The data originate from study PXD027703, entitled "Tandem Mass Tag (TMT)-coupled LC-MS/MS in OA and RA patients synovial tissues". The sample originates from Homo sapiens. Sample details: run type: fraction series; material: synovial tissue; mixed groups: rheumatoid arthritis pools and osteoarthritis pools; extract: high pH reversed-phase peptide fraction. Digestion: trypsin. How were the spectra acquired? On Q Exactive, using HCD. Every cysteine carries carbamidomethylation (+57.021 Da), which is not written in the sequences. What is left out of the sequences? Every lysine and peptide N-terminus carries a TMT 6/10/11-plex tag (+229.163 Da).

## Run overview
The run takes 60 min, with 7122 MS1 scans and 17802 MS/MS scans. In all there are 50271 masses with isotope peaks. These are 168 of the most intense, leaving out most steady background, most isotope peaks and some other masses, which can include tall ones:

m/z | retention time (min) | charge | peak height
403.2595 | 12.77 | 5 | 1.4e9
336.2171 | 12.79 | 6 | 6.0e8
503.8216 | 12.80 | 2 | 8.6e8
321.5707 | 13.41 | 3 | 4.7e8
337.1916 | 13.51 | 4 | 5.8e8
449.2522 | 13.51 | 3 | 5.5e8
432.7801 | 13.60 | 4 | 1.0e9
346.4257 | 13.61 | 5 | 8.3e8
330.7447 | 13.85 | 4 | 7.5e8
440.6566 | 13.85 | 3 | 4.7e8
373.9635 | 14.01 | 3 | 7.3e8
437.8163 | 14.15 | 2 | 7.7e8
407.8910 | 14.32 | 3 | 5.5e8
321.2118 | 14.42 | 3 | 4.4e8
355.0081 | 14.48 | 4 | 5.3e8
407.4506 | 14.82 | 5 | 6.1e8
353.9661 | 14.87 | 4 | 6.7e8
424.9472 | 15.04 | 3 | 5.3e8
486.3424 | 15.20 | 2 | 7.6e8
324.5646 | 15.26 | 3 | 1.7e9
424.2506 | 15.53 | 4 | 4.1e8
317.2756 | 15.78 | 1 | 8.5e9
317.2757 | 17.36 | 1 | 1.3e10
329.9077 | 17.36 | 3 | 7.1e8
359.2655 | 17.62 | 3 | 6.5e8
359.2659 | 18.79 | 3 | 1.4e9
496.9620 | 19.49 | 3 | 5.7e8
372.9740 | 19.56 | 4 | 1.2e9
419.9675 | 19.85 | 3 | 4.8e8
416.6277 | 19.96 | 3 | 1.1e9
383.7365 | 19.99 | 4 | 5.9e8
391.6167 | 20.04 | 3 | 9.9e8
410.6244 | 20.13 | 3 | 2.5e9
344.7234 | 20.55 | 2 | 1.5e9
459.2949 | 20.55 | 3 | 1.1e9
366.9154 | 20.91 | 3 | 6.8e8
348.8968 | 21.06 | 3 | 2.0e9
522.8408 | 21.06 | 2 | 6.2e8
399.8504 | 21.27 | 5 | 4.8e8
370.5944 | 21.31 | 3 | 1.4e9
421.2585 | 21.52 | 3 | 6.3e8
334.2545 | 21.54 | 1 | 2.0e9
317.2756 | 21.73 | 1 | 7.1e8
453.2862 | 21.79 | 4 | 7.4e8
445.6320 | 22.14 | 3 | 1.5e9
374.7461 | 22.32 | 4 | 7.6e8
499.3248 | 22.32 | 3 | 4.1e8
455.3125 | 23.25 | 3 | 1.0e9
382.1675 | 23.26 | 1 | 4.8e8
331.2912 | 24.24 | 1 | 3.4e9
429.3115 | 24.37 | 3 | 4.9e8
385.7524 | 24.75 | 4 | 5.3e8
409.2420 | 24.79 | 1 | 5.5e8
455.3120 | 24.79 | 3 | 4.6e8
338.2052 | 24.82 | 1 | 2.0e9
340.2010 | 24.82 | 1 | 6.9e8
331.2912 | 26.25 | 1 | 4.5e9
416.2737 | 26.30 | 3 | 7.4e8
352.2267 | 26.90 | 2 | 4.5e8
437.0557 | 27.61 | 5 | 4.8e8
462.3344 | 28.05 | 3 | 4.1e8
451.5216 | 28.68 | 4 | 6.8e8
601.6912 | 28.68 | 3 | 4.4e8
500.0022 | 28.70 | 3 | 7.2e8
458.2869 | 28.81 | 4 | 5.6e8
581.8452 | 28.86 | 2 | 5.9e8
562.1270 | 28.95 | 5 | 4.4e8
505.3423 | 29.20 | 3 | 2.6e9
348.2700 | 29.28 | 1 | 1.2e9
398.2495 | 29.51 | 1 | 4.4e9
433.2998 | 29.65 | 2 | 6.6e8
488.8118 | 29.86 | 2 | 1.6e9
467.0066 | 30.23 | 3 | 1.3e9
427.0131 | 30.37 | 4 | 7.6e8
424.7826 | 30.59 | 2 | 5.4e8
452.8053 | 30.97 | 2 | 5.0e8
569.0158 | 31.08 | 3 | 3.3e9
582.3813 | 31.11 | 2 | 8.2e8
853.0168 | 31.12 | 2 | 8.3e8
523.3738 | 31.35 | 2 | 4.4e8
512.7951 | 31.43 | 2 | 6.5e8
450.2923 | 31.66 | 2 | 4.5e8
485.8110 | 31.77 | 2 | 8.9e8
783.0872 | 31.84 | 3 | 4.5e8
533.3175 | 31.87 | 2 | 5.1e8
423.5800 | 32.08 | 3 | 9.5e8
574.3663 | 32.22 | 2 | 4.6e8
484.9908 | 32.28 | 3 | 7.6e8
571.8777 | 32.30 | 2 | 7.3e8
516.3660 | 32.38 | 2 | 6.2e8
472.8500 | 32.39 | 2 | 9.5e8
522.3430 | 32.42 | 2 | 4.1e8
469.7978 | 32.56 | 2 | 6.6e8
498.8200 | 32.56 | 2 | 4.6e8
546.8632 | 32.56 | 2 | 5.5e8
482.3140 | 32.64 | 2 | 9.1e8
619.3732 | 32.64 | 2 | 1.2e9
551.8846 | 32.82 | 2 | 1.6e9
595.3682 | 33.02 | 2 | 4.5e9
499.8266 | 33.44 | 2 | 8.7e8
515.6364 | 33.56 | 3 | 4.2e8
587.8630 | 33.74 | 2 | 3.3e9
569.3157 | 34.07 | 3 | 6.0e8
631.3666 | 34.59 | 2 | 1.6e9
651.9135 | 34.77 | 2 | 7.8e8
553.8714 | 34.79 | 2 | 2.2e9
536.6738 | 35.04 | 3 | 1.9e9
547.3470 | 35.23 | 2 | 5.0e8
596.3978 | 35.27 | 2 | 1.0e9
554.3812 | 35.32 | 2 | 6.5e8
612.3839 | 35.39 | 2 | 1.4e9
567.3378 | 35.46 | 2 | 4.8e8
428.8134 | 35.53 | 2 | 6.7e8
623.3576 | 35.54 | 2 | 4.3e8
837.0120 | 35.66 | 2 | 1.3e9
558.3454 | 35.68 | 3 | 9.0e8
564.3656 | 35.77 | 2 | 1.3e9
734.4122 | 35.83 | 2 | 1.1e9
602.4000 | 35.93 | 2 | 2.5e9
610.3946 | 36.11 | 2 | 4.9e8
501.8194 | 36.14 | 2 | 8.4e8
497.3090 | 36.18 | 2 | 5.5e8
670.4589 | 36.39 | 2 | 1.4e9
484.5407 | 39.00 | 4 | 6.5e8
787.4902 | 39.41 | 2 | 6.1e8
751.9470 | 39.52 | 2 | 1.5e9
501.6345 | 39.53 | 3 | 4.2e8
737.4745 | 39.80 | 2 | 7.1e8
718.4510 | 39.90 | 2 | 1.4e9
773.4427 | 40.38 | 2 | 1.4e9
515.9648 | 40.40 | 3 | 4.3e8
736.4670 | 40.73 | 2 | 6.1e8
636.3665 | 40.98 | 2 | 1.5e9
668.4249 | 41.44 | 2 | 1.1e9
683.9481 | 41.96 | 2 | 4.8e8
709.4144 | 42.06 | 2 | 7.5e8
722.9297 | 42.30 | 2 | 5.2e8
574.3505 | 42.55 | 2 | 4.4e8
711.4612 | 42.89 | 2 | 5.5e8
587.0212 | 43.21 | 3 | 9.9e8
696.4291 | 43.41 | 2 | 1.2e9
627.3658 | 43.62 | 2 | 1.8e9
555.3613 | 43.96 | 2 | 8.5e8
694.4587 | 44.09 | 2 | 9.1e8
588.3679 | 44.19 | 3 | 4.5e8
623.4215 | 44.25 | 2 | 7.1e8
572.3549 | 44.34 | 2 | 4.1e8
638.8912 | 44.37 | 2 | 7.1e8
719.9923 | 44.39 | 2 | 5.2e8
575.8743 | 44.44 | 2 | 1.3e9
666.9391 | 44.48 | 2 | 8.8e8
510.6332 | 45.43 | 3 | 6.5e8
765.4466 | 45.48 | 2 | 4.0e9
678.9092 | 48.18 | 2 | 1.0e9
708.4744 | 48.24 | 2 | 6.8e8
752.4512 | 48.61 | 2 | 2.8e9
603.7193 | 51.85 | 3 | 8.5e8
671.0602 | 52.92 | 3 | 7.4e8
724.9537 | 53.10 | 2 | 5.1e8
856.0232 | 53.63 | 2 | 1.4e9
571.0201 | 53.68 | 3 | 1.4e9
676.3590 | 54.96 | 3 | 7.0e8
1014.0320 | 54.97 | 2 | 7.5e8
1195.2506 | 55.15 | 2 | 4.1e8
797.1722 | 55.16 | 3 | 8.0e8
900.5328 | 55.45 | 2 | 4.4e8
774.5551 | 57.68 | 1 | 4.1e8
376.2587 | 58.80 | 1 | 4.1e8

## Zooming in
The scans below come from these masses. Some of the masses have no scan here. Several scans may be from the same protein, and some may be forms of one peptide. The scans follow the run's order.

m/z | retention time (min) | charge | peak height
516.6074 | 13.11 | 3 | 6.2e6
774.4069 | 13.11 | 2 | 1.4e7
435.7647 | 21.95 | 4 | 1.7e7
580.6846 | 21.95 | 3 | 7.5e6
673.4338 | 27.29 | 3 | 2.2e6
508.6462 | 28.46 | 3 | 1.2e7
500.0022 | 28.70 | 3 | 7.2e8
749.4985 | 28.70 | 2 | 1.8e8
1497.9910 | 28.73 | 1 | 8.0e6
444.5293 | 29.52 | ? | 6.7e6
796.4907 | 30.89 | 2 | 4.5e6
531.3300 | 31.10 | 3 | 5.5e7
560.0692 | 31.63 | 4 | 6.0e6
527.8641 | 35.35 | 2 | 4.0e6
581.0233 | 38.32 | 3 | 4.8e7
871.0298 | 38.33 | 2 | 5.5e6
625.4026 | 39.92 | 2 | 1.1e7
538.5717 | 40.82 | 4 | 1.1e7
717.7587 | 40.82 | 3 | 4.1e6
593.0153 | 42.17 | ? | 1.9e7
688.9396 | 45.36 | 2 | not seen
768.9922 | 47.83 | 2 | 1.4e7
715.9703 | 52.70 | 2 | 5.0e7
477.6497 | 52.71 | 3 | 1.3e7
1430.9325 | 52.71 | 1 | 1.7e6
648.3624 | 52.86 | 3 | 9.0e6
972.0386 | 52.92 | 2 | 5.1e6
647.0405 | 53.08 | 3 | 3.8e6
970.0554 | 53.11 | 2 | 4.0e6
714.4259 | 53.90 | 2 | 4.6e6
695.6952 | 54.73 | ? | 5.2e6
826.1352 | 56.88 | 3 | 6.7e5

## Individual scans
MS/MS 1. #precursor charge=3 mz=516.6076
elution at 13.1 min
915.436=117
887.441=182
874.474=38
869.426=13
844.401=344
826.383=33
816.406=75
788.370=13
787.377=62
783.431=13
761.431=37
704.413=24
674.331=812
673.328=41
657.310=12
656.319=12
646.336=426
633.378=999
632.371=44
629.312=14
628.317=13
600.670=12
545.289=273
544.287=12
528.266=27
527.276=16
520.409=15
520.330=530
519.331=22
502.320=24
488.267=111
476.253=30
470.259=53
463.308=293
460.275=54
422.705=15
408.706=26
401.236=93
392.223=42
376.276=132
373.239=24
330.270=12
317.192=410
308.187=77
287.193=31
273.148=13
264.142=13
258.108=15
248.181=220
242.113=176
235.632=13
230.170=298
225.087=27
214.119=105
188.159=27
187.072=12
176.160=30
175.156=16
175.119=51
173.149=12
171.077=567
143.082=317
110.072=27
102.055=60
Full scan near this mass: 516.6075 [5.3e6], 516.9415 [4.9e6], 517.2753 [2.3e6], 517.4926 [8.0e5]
Peak assignments:
  376.276 y(1)
  463.308 y(2)
  520.330 y(3)
  633.378 y(4)
  317.192 y(4)²⁺
  704.413 y(5)
  761.431 y(6)
  287.193 b(1)
  401.236 b(2)
  488.267 b(3)
  545.289 b(4)
  674.331 b(5)
  787.377 b(6)
  844.401 b(7)
  915.436 b(8)
  502.320 y(3)-H2O
  308.187 y(4)-H2O²⁺
  470.259 b(3)-H2O
  527.276 b(4)-H2O
  528.266 b(4)-NH3
  656.319 b(5)-H2O
  657.310 b(5)-NH3
  826.383 b(7)-H2O
  373.239 a(2)
  460.275 a(3)
  646.336 a(5)
  816.406 a(7)
  887.441 a(8)
  143.082 internal-P(+15.99)G-CO
  171.077 internal-P(+15.99)G
  187.072 internal-GE
  242.113 internal-P(+15.99)GA
  258.108 internal-P(+15.99)GS
  102.055 imm. E
  230.170 intact tag
Putative peptide: GNSGEP(+15.99)GAP(+15.99)GSK
Estimated probability: 0.90
Alternative assignments: n/a
From: Collagen alpha-1(I) chain (COL1A1, P02452)

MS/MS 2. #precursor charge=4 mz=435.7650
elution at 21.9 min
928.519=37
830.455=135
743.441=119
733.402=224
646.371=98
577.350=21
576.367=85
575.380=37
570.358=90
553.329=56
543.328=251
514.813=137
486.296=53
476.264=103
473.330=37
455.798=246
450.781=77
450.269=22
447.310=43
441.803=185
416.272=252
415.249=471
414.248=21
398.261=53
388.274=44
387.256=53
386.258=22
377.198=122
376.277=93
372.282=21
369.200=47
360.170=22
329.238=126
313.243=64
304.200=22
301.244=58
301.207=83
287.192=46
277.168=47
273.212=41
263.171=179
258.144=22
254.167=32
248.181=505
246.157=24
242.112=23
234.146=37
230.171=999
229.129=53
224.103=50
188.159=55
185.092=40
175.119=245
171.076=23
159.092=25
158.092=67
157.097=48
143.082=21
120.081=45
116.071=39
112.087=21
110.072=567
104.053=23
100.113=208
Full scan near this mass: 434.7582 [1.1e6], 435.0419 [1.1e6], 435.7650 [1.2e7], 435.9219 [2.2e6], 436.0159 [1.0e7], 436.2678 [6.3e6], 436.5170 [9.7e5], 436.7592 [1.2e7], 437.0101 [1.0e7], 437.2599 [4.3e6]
Peak assignments:
  175.119 y(1)
  246.157 y(2)
  377.198 y(3)
  476.264 y(4)
  646.371 y(6)
  733.402 y(7)
  830.455 y(8)
  329.238 b(1)
  416.272 b(2)
  553.329 b(3)
  277.168 b(3)²⁺
  455.798 b(4)²⁺
  304.200 b(4)³⁺
  158.092 y(1)-NH3
  229.129 y(2)-NH3
  360.170 y(3)-NH3
  398.261 b(2)-H2O
  301.244 a(1)
  388.274 a(2)
  224.103 internal-PSG-H2O
  242.112 internal-PSG
  258.144 internal-SGL
  104.053 imm. M
  110.072 imm. H
  112.087 imm. R-NH3
  230.171 intact tag
Putative peptide: VSHKPSGLVMAR
Estimated probability: 0.99
Alternative assignments: n/a
From: Dual specificity mitogen-activated protein kinase kinase 1 (MAP2K1, Q02750)

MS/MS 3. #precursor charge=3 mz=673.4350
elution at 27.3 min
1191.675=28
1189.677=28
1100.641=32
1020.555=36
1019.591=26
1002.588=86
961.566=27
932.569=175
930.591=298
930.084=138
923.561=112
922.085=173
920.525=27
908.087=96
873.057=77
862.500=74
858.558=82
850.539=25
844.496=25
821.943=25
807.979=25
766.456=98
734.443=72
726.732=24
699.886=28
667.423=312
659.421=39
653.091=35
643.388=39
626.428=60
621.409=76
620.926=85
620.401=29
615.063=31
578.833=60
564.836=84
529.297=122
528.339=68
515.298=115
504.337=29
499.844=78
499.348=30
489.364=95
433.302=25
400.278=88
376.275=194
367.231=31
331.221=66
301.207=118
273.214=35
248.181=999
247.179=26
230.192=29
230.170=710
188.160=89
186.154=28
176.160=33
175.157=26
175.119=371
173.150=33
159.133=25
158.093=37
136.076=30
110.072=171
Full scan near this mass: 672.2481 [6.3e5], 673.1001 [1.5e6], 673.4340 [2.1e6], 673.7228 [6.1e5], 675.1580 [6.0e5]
Peak assignments:
  175.119 y(1)
  766.456 y(7)
  1019.591 y(9)
  301.207 b(1)
  400.278 b(2)
  528.339 b(3)
  499.844 b(5)²⁺
  626.428 b(7)²⁺
  922.085 b(13)²⁺
  158.093 y(1)-NH3
  1002.588 y(9)-NH3
  850.539 y(13)-NH3²⁺
  273.214 a(1)
  667.423 precursor-NH3³⁺
  230.170 intact tag
Putative peptide: AVQLKPRPPQGLVR isolated at M+1
Estimated probability: 0.55
Alternative assignments: n/a
From: Mannosyl-oligosaccharide glucosidase (MOGS, Q13724), if the peptide is right

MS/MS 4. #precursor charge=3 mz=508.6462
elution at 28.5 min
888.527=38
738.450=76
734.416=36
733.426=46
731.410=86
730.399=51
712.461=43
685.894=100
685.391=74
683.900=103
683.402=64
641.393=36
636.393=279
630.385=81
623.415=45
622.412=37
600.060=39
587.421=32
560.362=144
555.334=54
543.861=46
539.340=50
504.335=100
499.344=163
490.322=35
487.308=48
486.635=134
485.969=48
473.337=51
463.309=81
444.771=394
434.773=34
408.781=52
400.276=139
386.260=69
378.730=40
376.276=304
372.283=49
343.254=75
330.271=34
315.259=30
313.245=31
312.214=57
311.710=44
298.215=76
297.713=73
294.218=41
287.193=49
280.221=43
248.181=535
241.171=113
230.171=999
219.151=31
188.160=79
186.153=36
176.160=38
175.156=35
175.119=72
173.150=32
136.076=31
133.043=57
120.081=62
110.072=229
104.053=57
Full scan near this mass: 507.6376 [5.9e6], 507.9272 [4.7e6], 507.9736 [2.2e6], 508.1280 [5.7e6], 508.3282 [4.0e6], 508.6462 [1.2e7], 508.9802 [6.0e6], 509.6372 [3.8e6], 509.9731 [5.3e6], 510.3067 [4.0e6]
Peak assignments:
  376.276 y(1)
  287.193 b(1)
  400.276 b(2)
  372.283 a(2)
  230.171 intact tag
Putative peptide: GLPGAQGAPGLK
Estimated probability: 0.25
Alternative assignments: n/a

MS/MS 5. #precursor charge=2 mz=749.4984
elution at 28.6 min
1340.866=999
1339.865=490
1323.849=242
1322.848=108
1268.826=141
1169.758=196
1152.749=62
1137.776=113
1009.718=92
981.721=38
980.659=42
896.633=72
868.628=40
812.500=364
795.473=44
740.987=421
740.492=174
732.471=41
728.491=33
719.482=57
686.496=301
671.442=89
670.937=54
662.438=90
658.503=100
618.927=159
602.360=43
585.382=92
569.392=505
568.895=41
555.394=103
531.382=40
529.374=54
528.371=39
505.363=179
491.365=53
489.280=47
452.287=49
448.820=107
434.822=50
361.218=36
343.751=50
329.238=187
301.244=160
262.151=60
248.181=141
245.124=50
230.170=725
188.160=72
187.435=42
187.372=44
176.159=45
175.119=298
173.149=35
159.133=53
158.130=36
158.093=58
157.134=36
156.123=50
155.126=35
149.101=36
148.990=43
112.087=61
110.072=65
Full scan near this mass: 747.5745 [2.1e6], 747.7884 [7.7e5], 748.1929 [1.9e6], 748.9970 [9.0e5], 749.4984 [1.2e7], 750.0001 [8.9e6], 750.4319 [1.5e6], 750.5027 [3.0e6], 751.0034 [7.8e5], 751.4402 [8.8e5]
Peak assignments:
  175.119 y(1)
  262.151 y(2)
  361.218 y(3)
  489.280 y(4)
  602.360 y(5)
  812.500 y(7)
  1169.758 y(8)
  585.382 y(8)²⁺
  329.238 b(1)
  686.496 b(2)
  896.633 b(4)
  448.820 b(4)²⁺
  1009.718 b(5)
  505.363 b(5)²⁺
  1137.776 b(6)
  569.392 b(6)²⁺
  618.927 b(7)²⁺
  662.438 b(8)²⁺
  158.093 y(1)-NH3
  245.124 y(2)-NH3
  795.473 y(7)-NH3
  301.244 a(1)
  658.503 a(2)
  981.721 a(5)
  740.492 precursor-H2O²⁺
  740.987 precursor-NH3²⁺
  452.287 internal-PLLQ
  112.087 imm. R-NH3
  230.170 intact tag
Putative peptide: VKPLLQVSR
Estimated probability: 0.99
Alternative assignments: n/a
From: Myosin-9 (MYH9, P35579)

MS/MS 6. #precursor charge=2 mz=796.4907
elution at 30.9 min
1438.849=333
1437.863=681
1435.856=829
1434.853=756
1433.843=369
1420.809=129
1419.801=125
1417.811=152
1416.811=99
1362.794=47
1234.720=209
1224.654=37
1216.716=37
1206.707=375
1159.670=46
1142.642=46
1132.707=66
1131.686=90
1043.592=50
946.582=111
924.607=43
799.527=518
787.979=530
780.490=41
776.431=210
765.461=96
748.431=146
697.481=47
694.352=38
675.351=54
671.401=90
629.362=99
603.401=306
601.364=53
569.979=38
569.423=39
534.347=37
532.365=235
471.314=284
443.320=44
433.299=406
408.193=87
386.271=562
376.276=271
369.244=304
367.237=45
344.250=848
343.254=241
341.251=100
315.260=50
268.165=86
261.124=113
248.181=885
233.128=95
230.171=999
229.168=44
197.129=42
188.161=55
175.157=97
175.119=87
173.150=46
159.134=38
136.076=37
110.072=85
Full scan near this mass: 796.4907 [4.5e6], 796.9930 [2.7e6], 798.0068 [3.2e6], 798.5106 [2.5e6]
Peak assignments:
  376.276 y(1)
  433.299 y(2)
  532.365 y(3)
  603.401 y(4)
  799.527 y(6)
  946.582 y(7)
  1206.707 y(9)
  386.271 b(1)
  1159.670 b(8)
  1216.716 b(9)
  629.362 b(3)-NH3
  776.431 b(4)-NH3
  1043.592 b(7)-NH3
  1142.642 b(8)-NH3
  1131.686 a(8)
  787.979 precursor-NH3²⁺
  268.165 internal-PVA
  408.193 internal-PYF
  675.351 internal-PYFPVA
  136.076 imm. Y
  230.171 intact tag
Putative peptide: RPYFPVAVGK
Estimated probability: 0.99
Alternative assignments: n/a
From: Complement factor H (CFH, P08603) (or a close relative)

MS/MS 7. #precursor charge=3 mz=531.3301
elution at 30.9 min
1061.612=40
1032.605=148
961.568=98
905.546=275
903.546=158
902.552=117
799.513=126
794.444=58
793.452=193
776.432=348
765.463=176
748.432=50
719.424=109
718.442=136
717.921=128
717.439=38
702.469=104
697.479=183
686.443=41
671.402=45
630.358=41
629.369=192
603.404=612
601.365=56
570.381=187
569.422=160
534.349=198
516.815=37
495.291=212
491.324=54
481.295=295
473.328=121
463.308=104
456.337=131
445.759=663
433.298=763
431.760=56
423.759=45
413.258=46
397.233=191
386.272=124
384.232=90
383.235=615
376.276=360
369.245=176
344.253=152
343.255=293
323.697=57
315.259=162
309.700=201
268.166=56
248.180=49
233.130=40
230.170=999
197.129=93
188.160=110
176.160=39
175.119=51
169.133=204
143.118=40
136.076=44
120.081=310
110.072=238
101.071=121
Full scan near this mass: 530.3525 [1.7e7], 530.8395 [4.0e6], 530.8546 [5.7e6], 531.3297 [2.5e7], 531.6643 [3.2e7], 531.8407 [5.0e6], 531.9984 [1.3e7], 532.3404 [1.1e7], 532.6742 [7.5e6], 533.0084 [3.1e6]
The same neutral mass as scan 6, in a different charge state and at about the same time. Shared peaks include scan 6's b(1), y(1), y(2) and y(4).
Peak assignments:
  376.276 y(1)
  433.298 y(2)
  603.404 y(4)
  702.469 y(5)
  386.272 b(1)
  323.697 b(3)²⁺
  793.452 b(4)
  397.233 b(4)²⁺
  445.759 b(5)²⁺
  495.291 b(6)²⁺
  776.432 b(4)-NH3
  765.463 a(4)
  268.166 internal-PVA
  120.081 imm. F
  136.076 imm. Y
  230.170 intact tag
Putative peptide: RPYFPVAVGK
Estimated probability: 0.99
Alternative assignments: n/a
From: Complement factor H (CFH, P08603) (or a close relative)

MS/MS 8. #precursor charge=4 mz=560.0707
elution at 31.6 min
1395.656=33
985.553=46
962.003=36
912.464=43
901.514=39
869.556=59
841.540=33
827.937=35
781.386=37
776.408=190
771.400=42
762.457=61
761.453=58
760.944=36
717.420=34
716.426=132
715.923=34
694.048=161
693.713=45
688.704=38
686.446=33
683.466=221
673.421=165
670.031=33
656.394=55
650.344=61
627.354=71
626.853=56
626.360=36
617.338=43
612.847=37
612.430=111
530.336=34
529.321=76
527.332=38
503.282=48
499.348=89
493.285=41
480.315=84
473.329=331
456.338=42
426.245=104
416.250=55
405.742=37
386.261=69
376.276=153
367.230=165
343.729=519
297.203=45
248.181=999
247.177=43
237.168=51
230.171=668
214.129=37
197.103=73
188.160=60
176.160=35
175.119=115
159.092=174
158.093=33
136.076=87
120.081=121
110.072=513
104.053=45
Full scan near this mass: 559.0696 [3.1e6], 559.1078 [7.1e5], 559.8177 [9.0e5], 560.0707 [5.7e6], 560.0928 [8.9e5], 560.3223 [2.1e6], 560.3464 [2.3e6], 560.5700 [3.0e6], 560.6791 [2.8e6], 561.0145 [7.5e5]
Peak assignments:
  376.276 y(1)
  473.329 y(2)
  237.168 y(2)²⁺
  686.446 y(4)
  343.729 y(4)²⁺
  985.553 y(7)
  493.285 y(7)²⁺
  416.250 b(1)
  503.282 b(2)
  650.344 b(3)
  781.386 b(4)
  626.853 b(6)²⁺
  776.408 b(9)²⁺
  656.394 internal-NKPS
  104.053 imm. M
  120.081 imm. F
  159.092 imm. W
  230.171 intact tag
  627.354 b(6)²⁺+i
Putative peptide: WSFMNKPSDGRPK
Estimated probability: 0.90
Alternative assignments: n/a
From: NADH dehydrogenase [ubiquinone] flavoprotein 1, mitochondrial (NDUFV1, P49821)

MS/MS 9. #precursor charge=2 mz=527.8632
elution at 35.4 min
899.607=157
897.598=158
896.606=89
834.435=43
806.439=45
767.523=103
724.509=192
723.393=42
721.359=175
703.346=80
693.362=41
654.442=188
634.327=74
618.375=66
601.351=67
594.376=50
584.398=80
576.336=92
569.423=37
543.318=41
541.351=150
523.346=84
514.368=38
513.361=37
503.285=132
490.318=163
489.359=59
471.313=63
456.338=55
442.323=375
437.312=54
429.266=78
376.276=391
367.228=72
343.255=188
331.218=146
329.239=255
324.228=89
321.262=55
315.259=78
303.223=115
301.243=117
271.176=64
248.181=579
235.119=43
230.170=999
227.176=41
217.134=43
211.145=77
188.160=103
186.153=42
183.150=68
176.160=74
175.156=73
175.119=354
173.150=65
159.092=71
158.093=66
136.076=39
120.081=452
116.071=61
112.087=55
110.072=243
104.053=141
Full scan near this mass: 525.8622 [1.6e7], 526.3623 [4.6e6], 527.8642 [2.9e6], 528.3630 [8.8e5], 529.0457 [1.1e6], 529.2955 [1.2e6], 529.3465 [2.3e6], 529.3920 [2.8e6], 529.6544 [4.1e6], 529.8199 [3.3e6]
Peak assignments:
  175.119 y(1)
  514.368 y(4)
  724.509 y(6)
  331.218 b(1)
  541.351 b(3)
  654.442 b(4)
  767.523 b(5)
  158.093 y(1)-NH3
  271.176 y(2)-NH3
  523.346 b(3)-H2O
  303.223 a(1)
  513.361 a(3)
  112.087 imm. R-NH3
  230.170 intact tag
Putative peptide: TPILLIR
Estimated probability: 0.95
Alternative assignments: n/a
From: Protein-lysine 6-oxidase (LOX, P28300)

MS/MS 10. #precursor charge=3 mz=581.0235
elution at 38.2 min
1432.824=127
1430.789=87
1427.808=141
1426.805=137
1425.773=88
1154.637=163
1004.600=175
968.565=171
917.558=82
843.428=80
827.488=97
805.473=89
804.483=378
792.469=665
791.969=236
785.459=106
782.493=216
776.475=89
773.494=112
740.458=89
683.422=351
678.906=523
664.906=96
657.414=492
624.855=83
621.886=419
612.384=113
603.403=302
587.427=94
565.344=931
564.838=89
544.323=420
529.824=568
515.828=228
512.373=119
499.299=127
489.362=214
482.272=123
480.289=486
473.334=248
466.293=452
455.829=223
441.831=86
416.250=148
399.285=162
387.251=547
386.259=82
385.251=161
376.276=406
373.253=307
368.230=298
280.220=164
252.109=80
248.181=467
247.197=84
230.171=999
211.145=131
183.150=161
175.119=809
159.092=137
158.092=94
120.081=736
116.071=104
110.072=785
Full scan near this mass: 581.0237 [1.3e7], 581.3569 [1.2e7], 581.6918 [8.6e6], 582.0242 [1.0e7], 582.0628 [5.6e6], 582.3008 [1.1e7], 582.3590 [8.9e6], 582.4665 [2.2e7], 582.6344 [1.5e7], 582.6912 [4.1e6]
Peak assignments:
  175.119 y(1)
  499.299 y(4)
  612.384 y(5)
  683.422 y(6)
  782.493 y(7)
  968.565 y(8)
  1154.637 y(10)
  587.427 b(1)
  773.494 b(3)
  387.251 b(3)²⁺
  480.289 b(4)²⁺
  529.824 b(5)²⁺
  565.344 b(6)²⁺
  621.886 b(7)²⁺
  678.906 b(8)²⁺
  158.092 y(1)-NH3
  368.230 y(3)-NH3
  482.272 y(4)-NH3
  159.092 imm. W
  230.171 intact tag
Putative peptide: KGEWVALNPLR
Estimated probability: 0.99
Alternative assignments: n/a
From: Complement factor H (CFH, P08603)

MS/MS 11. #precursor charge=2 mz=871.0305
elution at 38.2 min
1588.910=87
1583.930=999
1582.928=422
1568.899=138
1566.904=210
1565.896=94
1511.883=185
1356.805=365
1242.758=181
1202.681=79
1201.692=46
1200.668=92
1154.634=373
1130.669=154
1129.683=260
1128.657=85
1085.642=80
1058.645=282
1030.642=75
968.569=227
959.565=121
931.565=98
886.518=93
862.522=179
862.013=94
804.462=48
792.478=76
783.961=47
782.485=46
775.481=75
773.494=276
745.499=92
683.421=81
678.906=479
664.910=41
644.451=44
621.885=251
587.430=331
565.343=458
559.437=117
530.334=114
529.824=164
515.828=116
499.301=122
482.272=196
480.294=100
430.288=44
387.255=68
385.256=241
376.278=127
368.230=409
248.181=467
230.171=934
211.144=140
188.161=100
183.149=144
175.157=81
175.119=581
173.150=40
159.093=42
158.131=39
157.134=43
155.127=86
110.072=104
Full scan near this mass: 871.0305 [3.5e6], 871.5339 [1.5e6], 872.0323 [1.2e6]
Same neutral mass as scan 10, in a different charge state and at about the same time. The peaks in common include scan 10's b(7)²⁺, b(8)²⁺, y(1), y(4), y(6), y(7), y(8) and y(10).
Peak assignments:
  175.119 y(1)
  385.256 y(3)
  499.301 y(4)
  683.421 y(6)
  782.485 y(7)
  968.569 y(8)
  1154.634 y(10)
  587.430 b(1)
  644.451 b(2)
  773.494 b(3)
  959.565 b(4)
  1058.645 b(5)
  529.824 b(5)²⁺
  1129.683 b(6)
  565.343 b(6)²⁺
  1242.758 b(7)
  621.885 b(7)²⁺
  1356.805 b(8)
  678.906 b(8)²⁺
  368.230 y(3)-NH3
  482.272 y(4)-NH3
  559.437 a(1)
  745.499 a(3)
  1030.642 a(5)
  862.522 precursor-NH3²⁺
  183.149 internal-PL-CO
  211.144 internal-PL
  159.093 imm. W
  230.171 intact tag
Putative peptide: KGEWVALNPLR
Estimated probability: 0.99
Alternative assignments: n/a
From: Complement factor H (CFH, P08603)

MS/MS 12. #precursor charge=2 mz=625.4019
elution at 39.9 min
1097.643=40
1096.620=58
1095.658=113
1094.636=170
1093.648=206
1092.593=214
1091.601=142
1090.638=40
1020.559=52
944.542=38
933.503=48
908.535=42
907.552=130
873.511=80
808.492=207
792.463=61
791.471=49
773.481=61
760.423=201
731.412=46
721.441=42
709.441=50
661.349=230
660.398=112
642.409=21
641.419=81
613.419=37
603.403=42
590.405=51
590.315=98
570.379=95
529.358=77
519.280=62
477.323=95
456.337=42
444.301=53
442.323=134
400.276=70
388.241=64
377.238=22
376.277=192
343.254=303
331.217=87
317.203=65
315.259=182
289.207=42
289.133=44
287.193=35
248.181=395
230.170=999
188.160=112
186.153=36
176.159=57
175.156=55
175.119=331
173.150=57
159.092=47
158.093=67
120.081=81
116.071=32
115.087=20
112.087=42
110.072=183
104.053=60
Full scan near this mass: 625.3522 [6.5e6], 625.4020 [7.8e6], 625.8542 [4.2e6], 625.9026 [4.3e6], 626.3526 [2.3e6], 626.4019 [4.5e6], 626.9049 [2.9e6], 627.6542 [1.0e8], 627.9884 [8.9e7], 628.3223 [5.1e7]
Peak assignments:
  376.277 y(1)
  477.323 y(2)
  590.405 y(3)
  721.441 y(4)
  808.492 y(5)
  907.552 y(6)
  343.254 b(1)
  442.323 b(2)
  529.358 b(3)
  660.398 b(4)
  773.481 b(5)
  315.259 a(1)
  104.053 imm. M
  230.170 intact tag
Putative peptide: IVSMLTK
Estimated probability: 0.99
Alternative assignments: n/a
From: Caspase-3 (CASP3, P42574)

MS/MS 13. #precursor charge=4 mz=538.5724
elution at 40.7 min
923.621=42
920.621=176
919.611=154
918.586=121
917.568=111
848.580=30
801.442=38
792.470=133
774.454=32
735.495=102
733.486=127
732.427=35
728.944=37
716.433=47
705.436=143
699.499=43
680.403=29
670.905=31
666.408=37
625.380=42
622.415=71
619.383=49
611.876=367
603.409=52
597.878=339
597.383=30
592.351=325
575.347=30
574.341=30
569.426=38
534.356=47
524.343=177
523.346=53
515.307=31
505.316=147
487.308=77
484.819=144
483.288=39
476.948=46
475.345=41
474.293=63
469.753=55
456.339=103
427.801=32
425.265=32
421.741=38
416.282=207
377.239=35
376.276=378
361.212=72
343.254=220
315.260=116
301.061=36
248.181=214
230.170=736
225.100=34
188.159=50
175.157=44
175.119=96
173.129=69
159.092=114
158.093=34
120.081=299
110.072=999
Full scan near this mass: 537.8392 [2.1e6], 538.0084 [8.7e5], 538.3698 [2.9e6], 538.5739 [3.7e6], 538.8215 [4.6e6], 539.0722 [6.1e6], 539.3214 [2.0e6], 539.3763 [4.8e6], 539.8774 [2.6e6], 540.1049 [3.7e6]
Peak assignments:
  376.276 y(1)
  505.316 y(2)
  592.351 y(3)
  705.436 y(4)
  792.470 y(5)
  361.212 b(1)
  474.293 b(2)
  416.282 b(3)²⁺
  611.876 b(6)²⁺
  680.403 b(7)²⁺
  487.308 y(2)-H2O
  574.341 y(3)-H2O
  774.454 y(5)-H2O
  225.100 internal-HS
  110.072 imm. H
  120.081 imm. F
  230.170 intact tag
Putative peptide: MIKPFFHSLSEK
Estimated probability: 0.98
Alternative assignments: n/a
From: Thioredoxin (TXN, P10599)

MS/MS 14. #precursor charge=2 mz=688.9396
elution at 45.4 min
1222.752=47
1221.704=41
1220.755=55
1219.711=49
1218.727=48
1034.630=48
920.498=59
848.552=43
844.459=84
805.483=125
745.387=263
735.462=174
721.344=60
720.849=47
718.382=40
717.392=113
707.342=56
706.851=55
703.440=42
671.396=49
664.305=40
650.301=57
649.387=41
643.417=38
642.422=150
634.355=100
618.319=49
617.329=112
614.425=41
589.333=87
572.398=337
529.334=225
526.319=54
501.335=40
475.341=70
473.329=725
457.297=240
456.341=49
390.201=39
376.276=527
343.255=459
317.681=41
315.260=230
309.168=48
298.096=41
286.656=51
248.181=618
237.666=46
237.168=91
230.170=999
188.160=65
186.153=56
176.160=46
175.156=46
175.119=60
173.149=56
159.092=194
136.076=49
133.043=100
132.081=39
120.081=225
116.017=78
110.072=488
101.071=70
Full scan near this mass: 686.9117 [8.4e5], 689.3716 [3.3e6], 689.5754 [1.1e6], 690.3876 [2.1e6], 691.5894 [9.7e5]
Peak assignments:
  376.276 y(1)
  475.341 y(2)
  572.398 y(3)
  735.462 y(4)
  848.552 y(5)
  1034.630 y(6)
  343.255 b(1)
  529.334 b(2)
  642.422 b(3)
  805.483 b(4)
  315.260 a(1)
  501.335 a(2)
  614.425 a(3)
  136.076 imm. Y
  159.092 imm. W
  230.170 intact tag
Putative peptide: LWIYPVK
Estimated probability: 0.99
Alternative assignments: n/a
From: Mitochondrial amidoxime reducing component 2 (MTARC2, Q969Z3) (or a close relative)

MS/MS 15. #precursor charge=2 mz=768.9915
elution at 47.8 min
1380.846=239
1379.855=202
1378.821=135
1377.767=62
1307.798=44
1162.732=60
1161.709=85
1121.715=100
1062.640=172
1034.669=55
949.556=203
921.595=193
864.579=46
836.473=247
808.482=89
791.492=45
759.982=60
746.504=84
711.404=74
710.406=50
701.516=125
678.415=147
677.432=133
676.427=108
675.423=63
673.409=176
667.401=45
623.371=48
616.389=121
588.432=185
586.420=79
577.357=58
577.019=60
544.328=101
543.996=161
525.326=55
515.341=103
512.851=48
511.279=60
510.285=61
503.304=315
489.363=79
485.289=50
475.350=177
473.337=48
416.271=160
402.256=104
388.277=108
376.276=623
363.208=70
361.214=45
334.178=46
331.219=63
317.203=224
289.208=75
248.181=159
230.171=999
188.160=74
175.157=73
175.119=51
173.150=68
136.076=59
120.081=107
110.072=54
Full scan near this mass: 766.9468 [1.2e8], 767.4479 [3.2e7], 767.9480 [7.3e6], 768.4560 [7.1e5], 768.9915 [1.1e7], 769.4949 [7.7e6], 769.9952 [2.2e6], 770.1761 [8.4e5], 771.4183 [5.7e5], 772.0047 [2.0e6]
Peak assignments:
  376.276 y(1)
  475.350 y(2)
  588.432 y(3)
  701.516 y(4)
  864.579 y(5)
  921.595 y(6)
  1121.715 y(8)
  317.203 b(1)
  416.271 b(2)
  503.304 b(3)
  616.389 b(4)
  673.409 b(5)
  836.473 b(6)
  949.556 b(7)
  1062.640 b(8)
  1161.709 b(9)
  485.289 b(3)-H2O
  289.208 a(1)
  388.277 a(2)
  808.482 a(6)
  759.982 precursor-H2O²⁺
  334.178 internal-IGY
  136.076 imm. Y
  230.171 intact tag
Putative peptide: SVSIGYLLVK
Estimated probability: 0.99
Alternative assignments: n/a
From: Collagen alpha-2(IV) chain (COL4A2, P08572)

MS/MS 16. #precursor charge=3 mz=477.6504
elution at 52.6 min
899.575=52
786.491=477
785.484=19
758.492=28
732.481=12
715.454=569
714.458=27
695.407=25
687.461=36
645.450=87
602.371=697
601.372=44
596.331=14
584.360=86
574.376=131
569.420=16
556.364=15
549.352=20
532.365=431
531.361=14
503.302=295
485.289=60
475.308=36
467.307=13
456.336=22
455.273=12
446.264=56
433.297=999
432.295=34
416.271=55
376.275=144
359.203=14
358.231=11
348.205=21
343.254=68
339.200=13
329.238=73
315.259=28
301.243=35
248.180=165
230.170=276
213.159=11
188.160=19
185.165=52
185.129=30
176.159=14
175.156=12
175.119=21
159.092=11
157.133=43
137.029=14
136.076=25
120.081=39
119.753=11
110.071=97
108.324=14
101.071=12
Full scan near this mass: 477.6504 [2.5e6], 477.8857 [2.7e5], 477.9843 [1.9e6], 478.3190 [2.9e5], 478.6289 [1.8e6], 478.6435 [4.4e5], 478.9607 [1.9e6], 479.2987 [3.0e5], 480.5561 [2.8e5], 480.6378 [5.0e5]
Peak assignments:
  376.275 y(1)
  433.297 y(2)
  532.365 y(3)
  645.450 y(4)
  329.238 b(1)
  416.271 b(2)
  503.302 b(3)
  602.371 b(4)
  715.454 b(5)
  786.491 b(6)
  899.575 b(7)
  485.289 b(3)-H2O
  584.360 b(4)-H2O
  301.243 a(1)
  475.308 a(3)
  574.376 a(4)
  687.461 a(5)
  758.492 a(6)
  157.133 internal-LA-CO
  185.129 internal-LA
  185.165 internal-VL-CO
  213.159 internal-VL
  230.170 intact tag
Putative peptide: VSSVLALVGK
Estimated probability: 0.99
Alternative assignments: n/a
From: Cytoglobin (CYGB, Q8WWM9)

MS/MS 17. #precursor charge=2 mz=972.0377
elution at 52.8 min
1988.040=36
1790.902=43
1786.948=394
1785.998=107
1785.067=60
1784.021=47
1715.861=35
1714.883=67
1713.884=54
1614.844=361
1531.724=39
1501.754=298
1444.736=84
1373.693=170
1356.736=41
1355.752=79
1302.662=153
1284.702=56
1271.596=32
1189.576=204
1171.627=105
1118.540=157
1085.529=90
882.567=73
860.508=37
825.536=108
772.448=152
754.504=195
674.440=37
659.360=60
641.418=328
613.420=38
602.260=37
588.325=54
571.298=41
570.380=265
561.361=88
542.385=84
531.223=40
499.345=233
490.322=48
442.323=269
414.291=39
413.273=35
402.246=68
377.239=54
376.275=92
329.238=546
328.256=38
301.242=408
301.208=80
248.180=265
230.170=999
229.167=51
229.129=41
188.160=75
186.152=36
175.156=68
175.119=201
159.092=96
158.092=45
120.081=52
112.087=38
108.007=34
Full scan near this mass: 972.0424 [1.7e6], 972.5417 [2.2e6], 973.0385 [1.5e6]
Peak assignments:
  175.119 y(1)
  402.246 y(4)
  588.325 y(5)
  659.360 y(6)
  772.448 y(7)
  1118.540 y(10)
  1189.576 y(11)
  1302.662 y(12)
  1373.693 y(13)
  1444.736 y(14)
  1501.754 y(15)
  1614.844 y(16)
  329.238 b(1)
  442.323 b(2)
  499.345 b(3)
  570.380 b(4)
  641.418 b(5)
  754.504 b(6)
  825.536 b(7)
  882.567 b(8)
  1171.627 b(10)
  1284.702 b(11)
  1355.752 b(12)
  158.092 y(1)-NH3
  229.129 y(2)-NH3
  571.298 y(5)-NH3
  301.242 a(1)
  542.385 a(4)
  613.420 a(5)
  112.087 imm. R-NH3
  159.092 imm. W
  230.170 intact tag
Putative peptide: VLGAALAGCELAWGVAR
Estimated probability: 0.99
Alternative assignments: n/a
From: Perilipin-1 (PLIN1, O60240)

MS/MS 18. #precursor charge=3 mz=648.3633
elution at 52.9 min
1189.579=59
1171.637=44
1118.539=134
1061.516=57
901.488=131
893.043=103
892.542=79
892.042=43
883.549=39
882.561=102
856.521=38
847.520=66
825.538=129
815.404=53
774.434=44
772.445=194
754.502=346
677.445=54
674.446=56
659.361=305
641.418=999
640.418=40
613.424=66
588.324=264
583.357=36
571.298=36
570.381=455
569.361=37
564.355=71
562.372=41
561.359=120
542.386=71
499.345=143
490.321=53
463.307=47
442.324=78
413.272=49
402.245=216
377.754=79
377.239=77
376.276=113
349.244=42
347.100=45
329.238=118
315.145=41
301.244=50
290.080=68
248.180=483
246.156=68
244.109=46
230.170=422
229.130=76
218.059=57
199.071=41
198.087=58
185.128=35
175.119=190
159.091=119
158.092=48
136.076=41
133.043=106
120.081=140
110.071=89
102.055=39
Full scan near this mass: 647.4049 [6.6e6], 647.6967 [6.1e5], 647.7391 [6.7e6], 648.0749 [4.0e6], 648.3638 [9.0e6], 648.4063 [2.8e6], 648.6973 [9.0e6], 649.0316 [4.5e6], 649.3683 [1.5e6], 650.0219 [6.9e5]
The same neutral mass as scan 17, in a different charge state and at about the same time. The peaks in common include that scan's b(10), y(1), y(4), y(5), y(6), y(7), y(10) and y(11).
Peak assignments:
  175.119 y(1)
  246.156 y(2)
  402.245 y(4)
  588.324 y(5)
  659.361 y(6)
  772.445 y(7)
  901.488 y(8)
  1061.516 y(9)
  1118.539 y(10)
  1189.579 y(11)
  329.238 b(1)
  442.324 b(2)
  499.345 b(3)
  570.381 b(4)
  641.418 b(5)
  754.502 b(6)
  825.538 b(7)
  882.561 b(8)
  1171.637 b(10)
  158.092 y(1)-NH3
  229.130 y(2)-NH3
  571.298 y(5)-NH3
  301.244 a(1)
  542.386 a(4)
  613.424 a(5)
  185.128 internal-AL
  218.059 internal-GC
  244.109 internal-WG
  290.080 internal-CE
  315.145 internal-AWG
  347.100 internal-GCE
  102.055 imm. E
  133.043 imm. C(cam)
  159.091 imm. W
  230.170 intact tag
Putative peptide: VLGAALAGCELAWGVAR
Estimated probability: 0.99
Alternative assignments: n/a
From: Perilipin-1 (PLIN1, O60240)

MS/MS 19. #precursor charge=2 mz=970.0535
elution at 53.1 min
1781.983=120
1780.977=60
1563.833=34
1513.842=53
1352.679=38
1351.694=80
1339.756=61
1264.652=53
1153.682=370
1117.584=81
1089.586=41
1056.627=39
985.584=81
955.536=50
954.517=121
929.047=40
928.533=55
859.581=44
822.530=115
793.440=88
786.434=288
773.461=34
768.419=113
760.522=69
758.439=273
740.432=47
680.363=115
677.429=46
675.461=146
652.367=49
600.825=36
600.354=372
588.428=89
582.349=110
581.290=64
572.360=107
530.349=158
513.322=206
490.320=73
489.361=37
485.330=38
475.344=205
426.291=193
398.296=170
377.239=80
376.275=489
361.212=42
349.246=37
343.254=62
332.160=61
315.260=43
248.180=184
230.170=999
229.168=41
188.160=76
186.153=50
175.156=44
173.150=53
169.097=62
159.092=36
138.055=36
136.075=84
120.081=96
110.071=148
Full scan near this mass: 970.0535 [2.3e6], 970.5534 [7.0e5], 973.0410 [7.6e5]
Peak assignments:
  376.275 y(1)
  475.344 y(2)
  588.428 y(3)
  675.461 y(4)
  822.530 y(5)
  985.584 y(6)
  1056.627 y(7)
  1153.682 y(8)
  1339.756 y(9)
  426.291 b(2)
  513.322 b(3)
  600.354 b(4)
  786.434 b(5)
  954.517 b(7)
  1117.584 b(8)
  1264.652 b(9)
  1351.694 b(10)
  1563.833 b(12)
  582.349 b(4)-H2O
  768.419 b(5)-H2O
  398.296 a(2)
  485.330 a(3)
  572.360 a(4)
  758.439 a(5)
  1089.586 a(8)
  169.097 internal-PA
  332.160 internal-PAY
  120.081 imm. F
  136.075 imm. Y
  159.092 imm. W
  230.170 intact tag
Putative peptide: PVSSWPAYFSIVK
Estimated probability: 0.99
Alternative assignments: n/a
From: Laminin subunit alpha-4 (LAMA4, Q16363)

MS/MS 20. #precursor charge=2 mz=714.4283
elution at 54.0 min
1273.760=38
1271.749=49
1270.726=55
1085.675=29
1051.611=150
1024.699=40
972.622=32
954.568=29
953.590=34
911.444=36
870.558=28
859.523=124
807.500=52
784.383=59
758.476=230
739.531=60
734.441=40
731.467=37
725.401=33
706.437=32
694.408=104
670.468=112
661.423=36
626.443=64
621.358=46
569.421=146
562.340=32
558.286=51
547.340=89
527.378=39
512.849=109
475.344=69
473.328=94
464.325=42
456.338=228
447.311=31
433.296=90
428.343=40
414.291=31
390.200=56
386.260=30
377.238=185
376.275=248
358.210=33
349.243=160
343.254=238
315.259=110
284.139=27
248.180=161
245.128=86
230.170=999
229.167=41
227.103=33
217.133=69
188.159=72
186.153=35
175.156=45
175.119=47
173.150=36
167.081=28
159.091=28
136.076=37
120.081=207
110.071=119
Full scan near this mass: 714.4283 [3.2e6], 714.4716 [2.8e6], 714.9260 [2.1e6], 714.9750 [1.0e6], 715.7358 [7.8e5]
Peak assignments:
  376.275 y(1)
  433.296 y(2)
  547.340 y(3)
  694.408 y(4)
  954.568 y(6)
  1051.611 y(7)
  377.238 b(1)
  621.358 b(3)
  734.441 b(4)
  349.243 a(1)
  358.210 internal-PFL
  120.081 imm. F
  230.170 intact tag
Putative peptide: FPFLFNGK
Estimated probability: 0.80
Alternative assignments: FPFIFNGK (0.15)
Mass alone cannot separate the I and L versions.
From: Cation-independent mannose-6-phosphate receptor (IGF2R, P11717) (or a close relative)
Apparently also in the isolation window: LLLTPWVK (2+, m/z 714.47): b(2) 456.338, y(2) 475.344, b(3) 569.421, y(3) 661.423, b(4) 670.468, y(4) 758.476, y(5) 859.523

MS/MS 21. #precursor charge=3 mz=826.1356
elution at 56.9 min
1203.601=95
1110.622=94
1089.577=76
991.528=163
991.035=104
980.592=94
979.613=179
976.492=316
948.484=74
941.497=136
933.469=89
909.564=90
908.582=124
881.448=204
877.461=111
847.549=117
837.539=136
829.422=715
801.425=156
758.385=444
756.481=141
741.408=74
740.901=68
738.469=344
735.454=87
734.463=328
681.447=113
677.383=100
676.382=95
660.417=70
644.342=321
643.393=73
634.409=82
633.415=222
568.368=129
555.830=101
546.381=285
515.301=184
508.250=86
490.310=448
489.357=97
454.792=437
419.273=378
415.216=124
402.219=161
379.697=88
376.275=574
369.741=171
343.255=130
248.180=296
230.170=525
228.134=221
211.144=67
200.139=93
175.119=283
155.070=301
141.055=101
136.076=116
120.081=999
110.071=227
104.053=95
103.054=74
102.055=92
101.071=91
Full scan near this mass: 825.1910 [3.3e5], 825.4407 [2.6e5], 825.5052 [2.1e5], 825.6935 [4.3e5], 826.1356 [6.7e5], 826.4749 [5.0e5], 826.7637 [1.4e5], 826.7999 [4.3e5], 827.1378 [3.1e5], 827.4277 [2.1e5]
Peak assignments:
  376.275 y(1)
  489.357 y(2)
  546.381 y(3)
  633.415 y(4)
  734.463 y(5)
  847.549 y(6)
  568.368 b(4)
  681.447 b(5)
  738.469 b(6)
  837.539 b(7)
  908.582 b(8)
  979.613 b(9)
  228.134 internal-GVA
  102.055 imm. E
  104.053 imm. M
  230.170 intact tag
Putative peptide: APVAIGVAAMSTAEMLTSGLK
Estimated probability: 0.99
Alternative assignments: n/a
From: Eukaryotic translation initiation factor 2D (EIF2D, P41214)

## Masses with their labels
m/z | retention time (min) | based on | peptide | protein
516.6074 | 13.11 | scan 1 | GNSGEP(+15.99)GAP(+15.99)GSK | COL1A1
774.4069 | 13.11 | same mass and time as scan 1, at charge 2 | GNSGEP(+15.99)GAP(+15.99)GSK | COL1A1
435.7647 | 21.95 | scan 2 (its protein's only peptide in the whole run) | VSHKPSGLVMAR | MAP2K1 (rests on one peptide)
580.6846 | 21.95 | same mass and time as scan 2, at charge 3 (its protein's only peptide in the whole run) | VSHKPSGLVMAR | MAP2K1 (rests on one peptide)
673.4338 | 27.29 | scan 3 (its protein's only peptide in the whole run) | AVQLKPRPPQGLVR isolated at M+1 (uncertain) | MOGS, if the peptide is right (rests on one peptide)
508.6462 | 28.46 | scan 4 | GLPGAQGAPGLK (only a guess) | -
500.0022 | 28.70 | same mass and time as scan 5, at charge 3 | VKPLLQVSR | MYH9
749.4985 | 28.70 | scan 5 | VKPLLQVSR | MYH9
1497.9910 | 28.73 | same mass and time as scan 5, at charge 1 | VKPLLQVSR | MYH9
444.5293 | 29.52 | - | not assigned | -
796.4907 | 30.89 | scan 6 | RPYFPVAVGK | CFH (or a close relative)
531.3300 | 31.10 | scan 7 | RPYFPVAVGK | CFH (or a close relative)
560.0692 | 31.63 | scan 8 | WSFMNKPSDGRPK | NDUFV1
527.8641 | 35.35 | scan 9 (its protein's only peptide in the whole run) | TPILLIR | LOX (rests on one peptide)
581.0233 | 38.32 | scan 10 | KGEWVALNPLR | CFH
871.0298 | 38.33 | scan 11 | KGEWVALNPLR | CFH
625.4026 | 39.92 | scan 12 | IVSMLTK | CASP3
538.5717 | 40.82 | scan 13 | MIKPFFHSLSEK | TXN
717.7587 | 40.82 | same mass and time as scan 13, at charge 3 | MIKPFFHSLSEK | TXN
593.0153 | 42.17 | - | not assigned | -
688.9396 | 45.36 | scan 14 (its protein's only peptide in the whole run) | LWIYPVK | MTARC2 (or a close relative) (rests on one peptide)
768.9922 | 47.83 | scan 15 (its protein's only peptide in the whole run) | SVSIGYLLVK | COL4A2 (rests on one peptide)
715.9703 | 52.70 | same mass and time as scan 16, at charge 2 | VSSVLALVGK | CYGB
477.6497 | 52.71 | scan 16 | VSSVLALVGK | CYGB
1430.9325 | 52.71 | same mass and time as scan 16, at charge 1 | VSSVLALVGK | CYGB
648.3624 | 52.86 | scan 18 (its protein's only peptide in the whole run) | VLGAALAGCELAWGVAR | PLIN1 (rests on one peptide)
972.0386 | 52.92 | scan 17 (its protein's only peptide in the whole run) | VLGAALAGCELAWGVAR | PLIN1 (rests on one peptide)
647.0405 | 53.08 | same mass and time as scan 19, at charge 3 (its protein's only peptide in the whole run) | PVSSWPAYFSIVK | LAMA4 (rests on one peptide)
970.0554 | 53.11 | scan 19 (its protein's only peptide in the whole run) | PVSSWPAYFSIVK | LAMA4 (rests on one peptide)
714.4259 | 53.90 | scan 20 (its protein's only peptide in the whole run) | FPFLFNGK (I or L uncertain) | IGF2R (or a close relative) (rests on one peptide)
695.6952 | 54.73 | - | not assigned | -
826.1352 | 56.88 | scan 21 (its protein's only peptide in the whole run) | APVAIGVAAMSTAEMLTSGLK | EIF2D (rests on one peptide)

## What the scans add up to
- Scans 6, 7, 10 and 11: 2 peptides of Complement factor H (CFH, P08603). These scans cover residues 68-78 and 342-351 of its 1231 residues. 1 of the peptides could also come from a close relative.